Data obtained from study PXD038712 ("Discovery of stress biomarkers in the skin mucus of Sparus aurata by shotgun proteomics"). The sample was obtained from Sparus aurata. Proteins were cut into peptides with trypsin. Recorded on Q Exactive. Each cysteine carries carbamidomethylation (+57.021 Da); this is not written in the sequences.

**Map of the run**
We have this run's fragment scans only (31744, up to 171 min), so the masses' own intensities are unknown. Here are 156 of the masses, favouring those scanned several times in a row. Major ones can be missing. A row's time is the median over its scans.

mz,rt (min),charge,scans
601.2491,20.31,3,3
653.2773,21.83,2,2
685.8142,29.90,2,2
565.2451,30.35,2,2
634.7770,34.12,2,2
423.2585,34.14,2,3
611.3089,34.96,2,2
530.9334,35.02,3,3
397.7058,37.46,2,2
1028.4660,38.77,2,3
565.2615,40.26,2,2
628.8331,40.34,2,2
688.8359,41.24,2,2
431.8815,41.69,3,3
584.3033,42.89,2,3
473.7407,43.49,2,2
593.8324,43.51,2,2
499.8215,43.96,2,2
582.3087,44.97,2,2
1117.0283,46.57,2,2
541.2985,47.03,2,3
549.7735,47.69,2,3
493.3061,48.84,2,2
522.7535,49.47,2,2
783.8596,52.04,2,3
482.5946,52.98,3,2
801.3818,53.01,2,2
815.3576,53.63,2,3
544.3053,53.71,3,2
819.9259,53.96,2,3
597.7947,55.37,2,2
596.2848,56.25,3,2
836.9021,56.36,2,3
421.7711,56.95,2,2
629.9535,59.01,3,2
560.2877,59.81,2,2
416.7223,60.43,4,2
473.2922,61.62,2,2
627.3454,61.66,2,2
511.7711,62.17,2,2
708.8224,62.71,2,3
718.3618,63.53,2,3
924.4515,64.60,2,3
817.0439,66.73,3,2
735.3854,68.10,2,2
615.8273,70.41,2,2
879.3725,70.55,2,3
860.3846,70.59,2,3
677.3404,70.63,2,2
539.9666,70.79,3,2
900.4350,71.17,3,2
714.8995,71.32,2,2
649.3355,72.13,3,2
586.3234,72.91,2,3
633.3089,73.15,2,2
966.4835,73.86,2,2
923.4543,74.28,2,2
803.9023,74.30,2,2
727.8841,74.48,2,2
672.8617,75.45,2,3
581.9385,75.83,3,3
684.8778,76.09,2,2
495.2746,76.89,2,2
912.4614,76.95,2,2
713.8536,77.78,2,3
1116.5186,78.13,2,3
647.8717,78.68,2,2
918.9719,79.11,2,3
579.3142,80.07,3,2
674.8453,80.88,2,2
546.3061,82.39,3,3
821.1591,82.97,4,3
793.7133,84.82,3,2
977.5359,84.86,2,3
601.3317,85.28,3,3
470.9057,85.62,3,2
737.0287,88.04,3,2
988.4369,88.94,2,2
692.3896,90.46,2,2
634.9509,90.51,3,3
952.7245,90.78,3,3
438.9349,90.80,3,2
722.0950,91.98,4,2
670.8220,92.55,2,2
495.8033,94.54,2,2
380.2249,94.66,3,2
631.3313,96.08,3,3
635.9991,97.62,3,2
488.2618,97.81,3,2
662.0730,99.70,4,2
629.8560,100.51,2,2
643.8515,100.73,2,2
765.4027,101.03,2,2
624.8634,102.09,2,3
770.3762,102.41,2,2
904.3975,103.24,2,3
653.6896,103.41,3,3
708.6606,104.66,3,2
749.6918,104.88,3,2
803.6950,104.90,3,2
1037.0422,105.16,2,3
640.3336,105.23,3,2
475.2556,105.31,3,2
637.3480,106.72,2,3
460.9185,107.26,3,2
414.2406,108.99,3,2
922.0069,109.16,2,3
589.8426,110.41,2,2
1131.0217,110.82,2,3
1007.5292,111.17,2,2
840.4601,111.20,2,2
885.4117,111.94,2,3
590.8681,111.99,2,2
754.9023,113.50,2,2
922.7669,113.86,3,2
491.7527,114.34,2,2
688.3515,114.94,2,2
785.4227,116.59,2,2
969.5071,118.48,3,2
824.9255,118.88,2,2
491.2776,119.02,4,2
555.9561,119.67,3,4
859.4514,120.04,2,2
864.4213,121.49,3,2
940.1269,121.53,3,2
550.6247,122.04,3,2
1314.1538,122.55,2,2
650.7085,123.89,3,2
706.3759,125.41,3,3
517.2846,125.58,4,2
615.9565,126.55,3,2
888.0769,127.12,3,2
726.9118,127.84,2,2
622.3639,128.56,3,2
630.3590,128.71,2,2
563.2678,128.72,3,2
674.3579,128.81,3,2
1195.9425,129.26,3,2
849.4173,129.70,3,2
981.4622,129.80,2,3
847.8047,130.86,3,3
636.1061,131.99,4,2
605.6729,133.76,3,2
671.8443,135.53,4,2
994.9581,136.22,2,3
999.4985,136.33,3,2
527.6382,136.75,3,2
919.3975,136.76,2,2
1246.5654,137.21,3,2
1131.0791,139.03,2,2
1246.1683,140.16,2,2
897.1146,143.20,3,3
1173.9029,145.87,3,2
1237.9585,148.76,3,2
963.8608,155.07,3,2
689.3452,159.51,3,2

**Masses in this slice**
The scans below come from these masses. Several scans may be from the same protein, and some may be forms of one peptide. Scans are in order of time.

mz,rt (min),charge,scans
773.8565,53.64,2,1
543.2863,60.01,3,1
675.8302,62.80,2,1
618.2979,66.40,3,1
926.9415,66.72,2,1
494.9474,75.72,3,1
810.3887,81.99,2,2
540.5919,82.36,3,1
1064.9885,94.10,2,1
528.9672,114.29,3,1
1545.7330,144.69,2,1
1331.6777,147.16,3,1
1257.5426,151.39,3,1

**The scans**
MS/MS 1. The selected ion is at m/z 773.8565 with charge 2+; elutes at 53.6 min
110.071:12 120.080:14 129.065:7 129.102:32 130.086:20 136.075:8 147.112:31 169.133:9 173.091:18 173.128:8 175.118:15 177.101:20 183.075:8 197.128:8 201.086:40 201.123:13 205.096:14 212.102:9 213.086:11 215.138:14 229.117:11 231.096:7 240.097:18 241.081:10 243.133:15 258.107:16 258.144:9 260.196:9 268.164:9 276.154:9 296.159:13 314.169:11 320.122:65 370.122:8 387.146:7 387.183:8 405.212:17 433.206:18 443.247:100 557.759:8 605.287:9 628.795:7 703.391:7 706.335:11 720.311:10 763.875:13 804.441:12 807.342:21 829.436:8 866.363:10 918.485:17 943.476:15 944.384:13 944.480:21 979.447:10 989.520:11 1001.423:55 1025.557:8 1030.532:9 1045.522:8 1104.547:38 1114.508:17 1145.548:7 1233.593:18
Fragment assignments:
m/z 147.112: y1
m/z 276.154: y2
m/z 720.311: y6
m/z 807.342: y7
m/z 1001.423: y9
m/z 1114.508: y10
m/z 557.759: y10 2+
m/z 205.096: b2
m/z 320.122: b3
m/z 433.206: b4
m/z 129.102: y1-H2O
m/z 130.086: y1-NH3
m/z 258.144: y2-H2O
m/z 387.183: y3-NH3
m/z 177.101: a2
m/z 405.212: a4
m/z 110.071: imm H
m/z 120.080: imm F
Interpretation: GFDLIGHSNSDQEK
Estimated confidence: 99%

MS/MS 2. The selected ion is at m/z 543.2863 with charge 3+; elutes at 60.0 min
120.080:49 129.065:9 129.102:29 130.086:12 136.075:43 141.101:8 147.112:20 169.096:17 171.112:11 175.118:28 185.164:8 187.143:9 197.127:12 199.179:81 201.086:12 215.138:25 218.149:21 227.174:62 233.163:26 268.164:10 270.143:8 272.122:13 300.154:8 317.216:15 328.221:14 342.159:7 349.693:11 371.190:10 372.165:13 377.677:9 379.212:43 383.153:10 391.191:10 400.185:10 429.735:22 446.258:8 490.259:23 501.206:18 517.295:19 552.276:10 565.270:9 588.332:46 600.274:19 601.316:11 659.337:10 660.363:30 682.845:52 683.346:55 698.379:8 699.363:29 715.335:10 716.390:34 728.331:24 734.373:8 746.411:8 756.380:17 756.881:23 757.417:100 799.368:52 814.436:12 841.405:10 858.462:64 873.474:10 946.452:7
Fragment assignments:
m/z 147.112: y1
m/z 218.149: y2
m/z 317.216: y3
m/z 446.258: y4
m/z 517.295: y5
m/z 588.332: y6
m/z 716.390: y7
m/z 372.165: b3
m/z 501.206: b4
m/z 600.274: b5
m/z 728.331: b6
m/z 799.368: b7
m/z 400.185: b7 2+
m/z 129.102: y1-H2O
m/z 130.086: y1-NH3
m/z 698.379: y7-H2O
m/z 699.363: y7-NH3
m/z 349.693: y7-H2O 2+
m/z 272.122: internal AAE
m/z 300.154: internal AEV
m/z 371.190: internal AAEV
m/z 136.075: imm Y
Interpretation: YAHEVQALQAAEVAK
Estimated confidence: 99%
Probably mixed in: LITPAVVSER [z=2] - y1 175.118, b2 227.174, b3 328.221, y3 391.191, y4 490.259, y6 660.363, y7 757.417, y8 858.462

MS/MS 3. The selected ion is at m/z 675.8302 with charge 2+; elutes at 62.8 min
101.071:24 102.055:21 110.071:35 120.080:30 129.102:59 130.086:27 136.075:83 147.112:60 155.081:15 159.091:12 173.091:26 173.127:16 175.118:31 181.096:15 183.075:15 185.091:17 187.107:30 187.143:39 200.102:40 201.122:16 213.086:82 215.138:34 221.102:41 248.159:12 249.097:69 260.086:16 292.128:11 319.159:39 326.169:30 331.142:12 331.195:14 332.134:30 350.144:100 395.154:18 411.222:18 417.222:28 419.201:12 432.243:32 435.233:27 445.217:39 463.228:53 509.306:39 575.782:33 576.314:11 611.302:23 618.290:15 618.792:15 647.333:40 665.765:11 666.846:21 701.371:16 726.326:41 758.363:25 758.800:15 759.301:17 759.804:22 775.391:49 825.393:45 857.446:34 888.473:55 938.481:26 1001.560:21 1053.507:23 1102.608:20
Fragment assignments:
m/z 147.112: y1
m/z 248.159: y2
m/z 411.222: y3
m/z 611.302: y5
m/z 726.326: y6
m/z 825.393: y7
m/z 938.481: y8
m/z 1053.507: y9
m/z 575.782: y10 2+
m/z 129.102: y1-H2O
m/z 130.086: y1-NH3
m/z 183.075: b2-H2O
m/z 395.154: b4-H2O
m/z 102.055: a1
m/z 173.091: a2
m/z 326.169: internal PDL
m/z 136.075: imm Y
Interpretation: EAPDLVDAEYTK
Estimated confidence: 90%

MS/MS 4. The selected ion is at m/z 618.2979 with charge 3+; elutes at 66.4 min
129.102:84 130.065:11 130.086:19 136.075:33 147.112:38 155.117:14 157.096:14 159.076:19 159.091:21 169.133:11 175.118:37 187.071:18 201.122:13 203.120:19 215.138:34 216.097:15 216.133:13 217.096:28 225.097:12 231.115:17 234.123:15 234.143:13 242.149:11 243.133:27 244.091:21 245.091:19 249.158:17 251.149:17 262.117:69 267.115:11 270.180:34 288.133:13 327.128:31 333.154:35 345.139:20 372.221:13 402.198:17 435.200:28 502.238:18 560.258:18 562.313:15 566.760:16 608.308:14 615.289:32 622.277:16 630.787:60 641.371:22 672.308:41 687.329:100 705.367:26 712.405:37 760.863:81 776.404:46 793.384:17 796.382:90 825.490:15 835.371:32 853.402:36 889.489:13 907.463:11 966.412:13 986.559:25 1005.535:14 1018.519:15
Fragment assignments:
m/z 175.118: y1
m/z 560.258: y4
m/z 402.198: y6 2+
m/z 502.238: y8 2+
m/z 566.760: y9 2+
m/z 630.787: y10 2+
m/z 687.329: y11 2+
m/z 760.863: y12 2+
m/z 796.382: y13 2+
m/z 853.402: y14 2+
m/z 262.117: b2
m/z 333.154: b3
m/z 622.277: y10-NH3 2+
m/z 245.091: b2-NH3
m/z 234.123: a2
Interpretation: FNAFIQEAESRPQCR
Estimated confidence: 99%

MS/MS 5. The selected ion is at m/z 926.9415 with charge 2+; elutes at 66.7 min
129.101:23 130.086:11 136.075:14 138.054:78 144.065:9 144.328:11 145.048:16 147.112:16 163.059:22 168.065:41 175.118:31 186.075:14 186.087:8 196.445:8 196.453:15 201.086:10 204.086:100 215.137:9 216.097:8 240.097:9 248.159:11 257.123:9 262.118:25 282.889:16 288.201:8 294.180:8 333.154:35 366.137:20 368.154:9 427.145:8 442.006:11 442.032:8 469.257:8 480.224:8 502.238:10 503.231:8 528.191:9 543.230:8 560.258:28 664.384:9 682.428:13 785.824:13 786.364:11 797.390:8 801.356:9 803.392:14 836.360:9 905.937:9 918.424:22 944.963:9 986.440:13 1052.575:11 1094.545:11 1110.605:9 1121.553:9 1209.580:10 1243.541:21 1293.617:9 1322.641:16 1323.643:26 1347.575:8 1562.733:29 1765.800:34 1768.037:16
The same neutral mass as scan 4, at another charge and at about the same time. Recurring here: that scan's b2, b3, y1, y4 and y8 2+.
Fragment assignments:
m/z 175.118: y1
m/z 560.258: y4
m/z 803.392: y6
m/z 502.238: y8 2+
m/z 262.118: b2
m/z 333.154: b3
m/z 480.224: b4
m/z 1293.617: b11
m/z 543.230: y4-NH3
m/z 786.364: y6-NH3
m/z 986.440: y8-NH3
m/z 1243.541: y10-NH3
m/z 918.424: prec-NH3 2+
Interpretation: FNAFIQEAESRPQCR
Estimated confidence: 99%

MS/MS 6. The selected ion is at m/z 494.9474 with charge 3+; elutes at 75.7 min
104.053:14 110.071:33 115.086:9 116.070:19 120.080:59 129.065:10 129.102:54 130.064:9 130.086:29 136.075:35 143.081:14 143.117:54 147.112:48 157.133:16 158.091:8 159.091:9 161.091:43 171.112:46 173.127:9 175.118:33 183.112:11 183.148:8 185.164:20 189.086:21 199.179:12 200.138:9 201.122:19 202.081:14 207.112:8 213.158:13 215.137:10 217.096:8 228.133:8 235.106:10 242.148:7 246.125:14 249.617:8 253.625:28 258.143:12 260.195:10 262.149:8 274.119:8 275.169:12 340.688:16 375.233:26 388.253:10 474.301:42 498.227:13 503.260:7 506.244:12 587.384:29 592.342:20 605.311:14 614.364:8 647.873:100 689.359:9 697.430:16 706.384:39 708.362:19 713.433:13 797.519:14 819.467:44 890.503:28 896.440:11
Fragment assignments:
m/z 175.118: y1
m/z 262.149: y2
m/z 375.233: y3
m/z 474.301: y4
m/z 587.384: y5
m/z 797.519: y7
m/z 647.873: y11 2+
m/z 189.086: b2
m/z 896.440: b8
m/z 158.091: y1-NH3
m/z 161.091: a2
m/z 258.143: a3
m/z 498.227: internal PERD
m/z 708.362: internal PERDPL
Interpretation: TSPERDPLIVLSR
Estimated confidence: 99%
Probably mixed in: VALNGFLQK [z=2] - y1 147.112, b2 171.112, y2 275.169, y3 388.253, y5 592.342, y6 706.384, y7 819.467, y8 890.503

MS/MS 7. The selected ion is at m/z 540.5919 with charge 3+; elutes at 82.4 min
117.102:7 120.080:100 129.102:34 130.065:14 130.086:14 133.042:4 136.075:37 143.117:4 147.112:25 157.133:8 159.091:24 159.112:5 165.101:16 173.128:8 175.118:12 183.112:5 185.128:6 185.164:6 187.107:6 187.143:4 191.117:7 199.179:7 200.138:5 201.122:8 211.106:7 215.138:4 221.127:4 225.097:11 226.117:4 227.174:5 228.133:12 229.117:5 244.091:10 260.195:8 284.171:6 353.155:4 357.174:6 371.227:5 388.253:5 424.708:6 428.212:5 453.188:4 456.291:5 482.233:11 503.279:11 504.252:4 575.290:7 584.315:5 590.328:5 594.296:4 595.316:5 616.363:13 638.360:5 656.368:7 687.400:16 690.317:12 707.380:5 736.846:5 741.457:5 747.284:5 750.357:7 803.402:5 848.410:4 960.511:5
Fragment assignments:
m/z 147.112: y1
m/z 260.195: y2
m/z 388.253: y3
m/z 503.279: y4
m/z 616.363: y5
m/z 687.400: y6
m/z 960.511: y8
m/z 736.846: y12 2+
m/z 747.284: b6
m/z 129.102: y1-H2O
m/z 130.086: y1-NH3
m/z 371.227: y3-NH3
m/z 353.155: internal SHQ
m/z 357.174: internal LDQ
m/z 428.212: internal ALDQ
m/z 120.080: imm F
m/z 133.042: imm C(cam)
m/z 159.091: imm W
Interpretation: FCSHQSWALDQIK
Estimated confidence: 99%

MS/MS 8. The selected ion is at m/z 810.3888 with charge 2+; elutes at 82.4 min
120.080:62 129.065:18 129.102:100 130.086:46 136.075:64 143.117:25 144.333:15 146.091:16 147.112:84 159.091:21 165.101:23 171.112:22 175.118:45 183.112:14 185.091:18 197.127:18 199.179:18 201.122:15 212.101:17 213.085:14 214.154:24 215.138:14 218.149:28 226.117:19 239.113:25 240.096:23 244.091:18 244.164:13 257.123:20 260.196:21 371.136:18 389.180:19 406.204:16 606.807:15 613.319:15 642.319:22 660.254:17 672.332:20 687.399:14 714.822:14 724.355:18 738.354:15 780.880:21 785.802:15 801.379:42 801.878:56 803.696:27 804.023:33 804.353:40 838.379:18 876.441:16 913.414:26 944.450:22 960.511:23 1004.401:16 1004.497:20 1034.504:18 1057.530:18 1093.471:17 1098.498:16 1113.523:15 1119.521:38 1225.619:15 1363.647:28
Fragment assignments:
m/z 175.118: y1
m/z 406.204: y4
m/z 876.441: y8
m/z 1004.497: y9
m/z 1119.521: y10
m/z 1363.647: y12
m/z 257.123: b2
m/z 389.180: y4-NH3
m/z 239.113: b2-H2O
m/z 240.096: b2-NH3
m/z 371.136: b3-NH3
m/z 801.379: prec-H2O 2+
m/z 801.878: prec-NH3 2+
Interpretation: QQMLDQDELLGSSR
Estimated confidence: 90%
Probably mixed in: FCSHQSWALDQIK [z=2] - y1 147.112, y2 260.196, b5 660.254, y6 687.399, y8 960.511, b8 1004.401

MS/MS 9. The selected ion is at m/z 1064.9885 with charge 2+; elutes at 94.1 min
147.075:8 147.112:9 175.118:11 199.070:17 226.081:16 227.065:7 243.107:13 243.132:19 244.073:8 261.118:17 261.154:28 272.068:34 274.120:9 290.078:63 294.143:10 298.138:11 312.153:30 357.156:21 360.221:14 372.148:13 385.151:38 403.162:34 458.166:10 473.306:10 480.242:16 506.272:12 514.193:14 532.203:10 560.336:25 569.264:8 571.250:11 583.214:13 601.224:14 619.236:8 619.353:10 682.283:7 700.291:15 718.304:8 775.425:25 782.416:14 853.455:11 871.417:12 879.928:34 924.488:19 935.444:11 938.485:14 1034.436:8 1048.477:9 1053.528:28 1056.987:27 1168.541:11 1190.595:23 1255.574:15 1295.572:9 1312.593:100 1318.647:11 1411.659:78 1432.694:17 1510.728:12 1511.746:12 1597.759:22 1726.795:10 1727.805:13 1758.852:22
Fragment assignments:
m/z 147.112: y1
m/z 261.154: y2
m/z 360.221: y3
m/z 473.306: y4
m/z 560.336: y5
m/z 775.425: y7
m/z 938.485: y8
m/z 1168.541: y10
m/z 1255.574: y11
m/z 1312.593: y12
m/z 1411.659: y13
m/z 1510.728: y14
m/z 1597.759: y15
m/z 1726.795: y16
m/z 290.078: b2
m/z 403.162: b3
m/z 532.203: b4
m/z 619.236: b5
m/z 718.304: b6
m/z 1295.572: y12-NH3
m/z 272.068: b2-H2O
m/z 385.151: b3-H2O
m/z 514.193: b4-H2O
m/z 601.224: b5-H2O
m/z 700.291: b6-H2O
m/z 243.132: internal IE
m/z 274.120: internal CI
m/z 1727.805: y16 isotope
Interpretation: ECIESVVGSDDYSQSLVNK
Estimated confidence: 99%

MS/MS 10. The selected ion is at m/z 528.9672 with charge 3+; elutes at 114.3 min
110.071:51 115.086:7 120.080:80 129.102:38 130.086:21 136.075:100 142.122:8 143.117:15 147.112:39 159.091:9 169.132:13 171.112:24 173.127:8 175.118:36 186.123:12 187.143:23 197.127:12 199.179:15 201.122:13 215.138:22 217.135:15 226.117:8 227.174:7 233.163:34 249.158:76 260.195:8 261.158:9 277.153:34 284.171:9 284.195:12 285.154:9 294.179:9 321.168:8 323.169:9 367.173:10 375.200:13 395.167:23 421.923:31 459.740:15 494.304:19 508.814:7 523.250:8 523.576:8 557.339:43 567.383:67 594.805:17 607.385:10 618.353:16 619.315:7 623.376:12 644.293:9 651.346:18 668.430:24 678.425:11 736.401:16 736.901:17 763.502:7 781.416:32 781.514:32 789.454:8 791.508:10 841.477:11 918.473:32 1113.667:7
Fragment assignments:
m/z 175.118: y1
m/z 618.353: y6
m/z 781.416: y7
m/z 918.473: y8
m/z 459.740: y8 2+
m/z 594.805: y11 2+
m/z 651.346: y12 2+
m/z 736.401: y14 2+
m/z 171.112: b2
m/z 284.195: b3
m/z 143.117: a2
m/z 285.154: internal LGN
m/z 110.071: imm H
m/z 136.075: imm Y
m/z 736.901: y14 2+ isotope
Interpretation: IGILGNVHYTLTGAR
Estimated confidence: 99%
Probably mixed in: FINVPPQIALPLHK [z=3] - y1 147.112, b2 261.158, y2 284.171, b3 375.200, y4 494.304, y5 607.385, y6 678.425, y7 791.508, y10 1113.667

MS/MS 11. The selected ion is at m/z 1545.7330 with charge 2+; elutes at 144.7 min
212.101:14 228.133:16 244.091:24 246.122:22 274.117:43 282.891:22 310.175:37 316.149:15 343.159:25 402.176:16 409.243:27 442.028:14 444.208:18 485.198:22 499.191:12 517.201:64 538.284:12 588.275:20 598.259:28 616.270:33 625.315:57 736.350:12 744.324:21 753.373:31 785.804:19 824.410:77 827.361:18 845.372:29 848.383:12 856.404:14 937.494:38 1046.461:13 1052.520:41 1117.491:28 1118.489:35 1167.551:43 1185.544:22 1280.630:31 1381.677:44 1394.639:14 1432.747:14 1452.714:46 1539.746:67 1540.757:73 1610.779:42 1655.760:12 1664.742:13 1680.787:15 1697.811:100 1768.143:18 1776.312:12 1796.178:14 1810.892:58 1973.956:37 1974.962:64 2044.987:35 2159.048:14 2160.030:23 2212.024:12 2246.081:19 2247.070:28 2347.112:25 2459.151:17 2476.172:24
Fragment assignments:
m/z 310.175: y2
m/z 409.243: y3
m/z 538.284: y4
m/z 625.315: y5
m/z 753.373: y6
m/z 824.410: y7
m/z 937.494: y8
m/z 1052.520: y9
m/z 1167.551: y10
m/z 1280.630: y11
m/z 1381.677: y12
m/z 1452.714: y13
m/z 1539.746: y14
m/z 1610.779: y15
m/z 1697.811: y16
m/z 1810.892: y17
m/z 1973.956: y18
m/z 2044.987: y19
m/z 2159.048: y20
m/z 2246.081: y21
m/z 2347.112: y22
m/z 274.117: b2
m/z 402.176: b3
m/z 517.201: b4
m/z 616.270: b5
m/z 744.324: b6
m/z 845.372: b7
m/z 1117.491: b10
m/z 736.350: y6-NH3
m/z 1680.787: y16-NH3
m/z 499.191: b4-H2O
m/z 598.259: b5-H2O
m/z 827.361: b7-H2O
m/z 246.122: a2
m/z 588.275: a5
m/z 228.133: internal VQ
m/z 244.091: internal QD
m/z 316.149: internal SEV
m/z 343.159: internal QDV
m/z 444.208: internal DVQT
m/z 1118.489: b10 isotope
m/z 1540.757: y14 isotope
m/z 1974.962: y18 isotope
m/z 2247.070: y21 isotope
Interpretation: SWQDVQTSNAYLSASATLDDIAQSEVYK
Estimated confidence: 99%

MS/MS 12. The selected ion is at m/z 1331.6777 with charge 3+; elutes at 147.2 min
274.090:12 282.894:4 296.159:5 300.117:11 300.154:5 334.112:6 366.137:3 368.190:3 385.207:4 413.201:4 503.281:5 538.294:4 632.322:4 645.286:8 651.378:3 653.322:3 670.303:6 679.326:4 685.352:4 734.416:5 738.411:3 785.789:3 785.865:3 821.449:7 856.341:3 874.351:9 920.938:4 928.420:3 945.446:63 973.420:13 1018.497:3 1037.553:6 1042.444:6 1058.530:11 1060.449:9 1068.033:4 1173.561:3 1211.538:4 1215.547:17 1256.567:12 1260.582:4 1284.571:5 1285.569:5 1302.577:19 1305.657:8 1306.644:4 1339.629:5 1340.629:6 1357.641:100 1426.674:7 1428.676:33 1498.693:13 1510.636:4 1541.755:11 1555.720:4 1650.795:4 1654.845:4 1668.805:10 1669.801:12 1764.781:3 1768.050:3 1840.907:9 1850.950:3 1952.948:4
Fragment assignments:
m/z 503.281: y4
m/z 632.322: y5
m/z 945.446: y8
m/z 1058.530: y9
m/z 1173.561: y10
m/z 1260.582: y11
m/z 1357.641: y12
m/z 679.326: y12 2+
m/z 1428.676: y13
m/z 1541.755: y14
m/z 1654.845: y15
m/z 1840.907: y17
m/z 685.352: b6
m/z 1215.547: b12
m/z 1302.577: b13
m/z 1498.693: b15
m/z 1555.720: b16
m/z 1668.805: b17
m/z 1952.948: b21
m/z 928.420: y8-NH3
m/z 1339.629: y12-H2O
m/z 1284.571: b13-H2O
m/z 1650.795: b17-H2O
m/z 296.159: internal PPT
m/z 300.117: internal PSD
m/z 300.154: internal GEL
m/z 413.201: internal PSDI
m/z 645.286: internal PPTFSD
m/z 670.303: internal PSEENL
m/z 1285.569: b13-H2O isotope
m/z 1340.629: y12-H2O isotope
m/z 1669.801: b17 isotope
Interpretation: LEPPTFSDGGDVSPVGLGGGLTVGELLAPSDIPSEENLEK
Estimated confidence: 90%

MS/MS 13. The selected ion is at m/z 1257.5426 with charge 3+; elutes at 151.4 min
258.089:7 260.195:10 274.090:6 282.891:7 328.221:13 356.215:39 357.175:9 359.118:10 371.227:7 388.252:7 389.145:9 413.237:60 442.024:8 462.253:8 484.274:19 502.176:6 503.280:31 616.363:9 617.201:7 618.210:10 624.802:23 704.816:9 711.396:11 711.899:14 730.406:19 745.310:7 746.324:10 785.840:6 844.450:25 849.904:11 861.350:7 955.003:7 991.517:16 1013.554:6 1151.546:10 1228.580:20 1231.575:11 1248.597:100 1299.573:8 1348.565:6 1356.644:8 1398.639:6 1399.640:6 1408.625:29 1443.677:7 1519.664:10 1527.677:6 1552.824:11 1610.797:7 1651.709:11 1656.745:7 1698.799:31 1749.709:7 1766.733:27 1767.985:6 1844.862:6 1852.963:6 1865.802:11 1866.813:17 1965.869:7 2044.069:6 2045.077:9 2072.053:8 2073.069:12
Fragment assignments:
m/z 260.195: y2
m/z 388.252: y3
m/z 503.280: y4
m/z 616.363: y5
m/z 730.406: y6
m/z 844.450: y7
m/z 991.517: y8
m/z 1151.546: y9
m/z 1248.597: y10
m/z 624.802: y10 2+
m/z 1408.625: y11
m/z 704.816: y11 2+
m/z 1651.709: y13
m/z 1766.733: y14
m/z 1865.802: y15
m/z 356.215: b3
m/z 413.237: b4
m/z 484.274: b5
m/z 371.227: y3-NH3
m/z 1231.575: y10-NH3
m/z 1519.664: y12-NH3
m/z 1749.709: y14-NH3
m/z 328.221: a3
m/z 258.089: internal CP
m/z 357.175: internal IDQ
m/z 359.118: internal END
m/z 746.324: internal PCFNNI
m/z 1866.813: y15 isotope
Interpretation: (ac)-SIIGAEDEDFENDLTDVVDDQCPCFNNIDQLK
Estimated confidence: 90%
Probably mixed in: LCDVGEAIQEVMESYEVELDGK [z=2] - b3 389.145, b7 745.310, y11 1299.573, y12 1398.639, y13 1527.677

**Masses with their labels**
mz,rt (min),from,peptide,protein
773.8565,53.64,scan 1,GFDLIGHSNSDQEK,arhgef1
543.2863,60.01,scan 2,YAHEVQALQAAEVAK,arhgef1
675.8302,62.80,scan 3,EAPDLVDAEYTK,POGLUT1
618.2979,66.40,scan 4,FNAFIQEAESRPQCR,arhgef1
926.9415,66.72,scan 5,FNAFIQEAESRPQCR,arhgef1
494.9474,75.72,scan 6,TSPERDPLIVLSR,POGLUT1
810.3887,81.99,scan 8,QQMLDQDELLGSSR,KIF5B
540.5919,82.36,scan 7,FCSHQSWALDQIK,arhgef1
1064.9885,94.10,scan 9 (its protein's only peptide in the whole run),ECIESVVGSDDYSQSLVNK,DYNLT3 (rests on one peptide)
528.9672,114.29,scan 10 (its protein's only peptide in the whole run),IGILGNVHYTLTGAR,bpifcl (rests on one peptide)
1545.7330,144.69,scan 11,SWQDVQTSNAYLSASATLDDIAQSEVYK,TPD52L2
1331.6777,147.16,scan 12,LEPPTFSDGGDVSPVGLGGGLTVGELLAPSDIPSEENLEK,arhgef1
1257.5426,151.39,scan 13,(ac)-SIIGAEDEDFENDLTDVVDDQCPCFNNIDQLK,arhgef1

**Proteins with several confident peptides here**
- Scans 1, 2, 4, 5, 7, 12 and 13: 6 peptides of Rho guanine nucleotide exchange factor (GEF) 1 (arhgef1, A0A671WCT3). These scans cover residues 69-100, 185-199, 408-447, 664-676, 685-699 and 978-991 of its 1127 residues.
- Scans 3 and 6: 2 peptides of Protein O-glucosyltransferase 1 (POGLUT1, A0A671UGS6). These scans cover residues 230-254 of its 408 residues.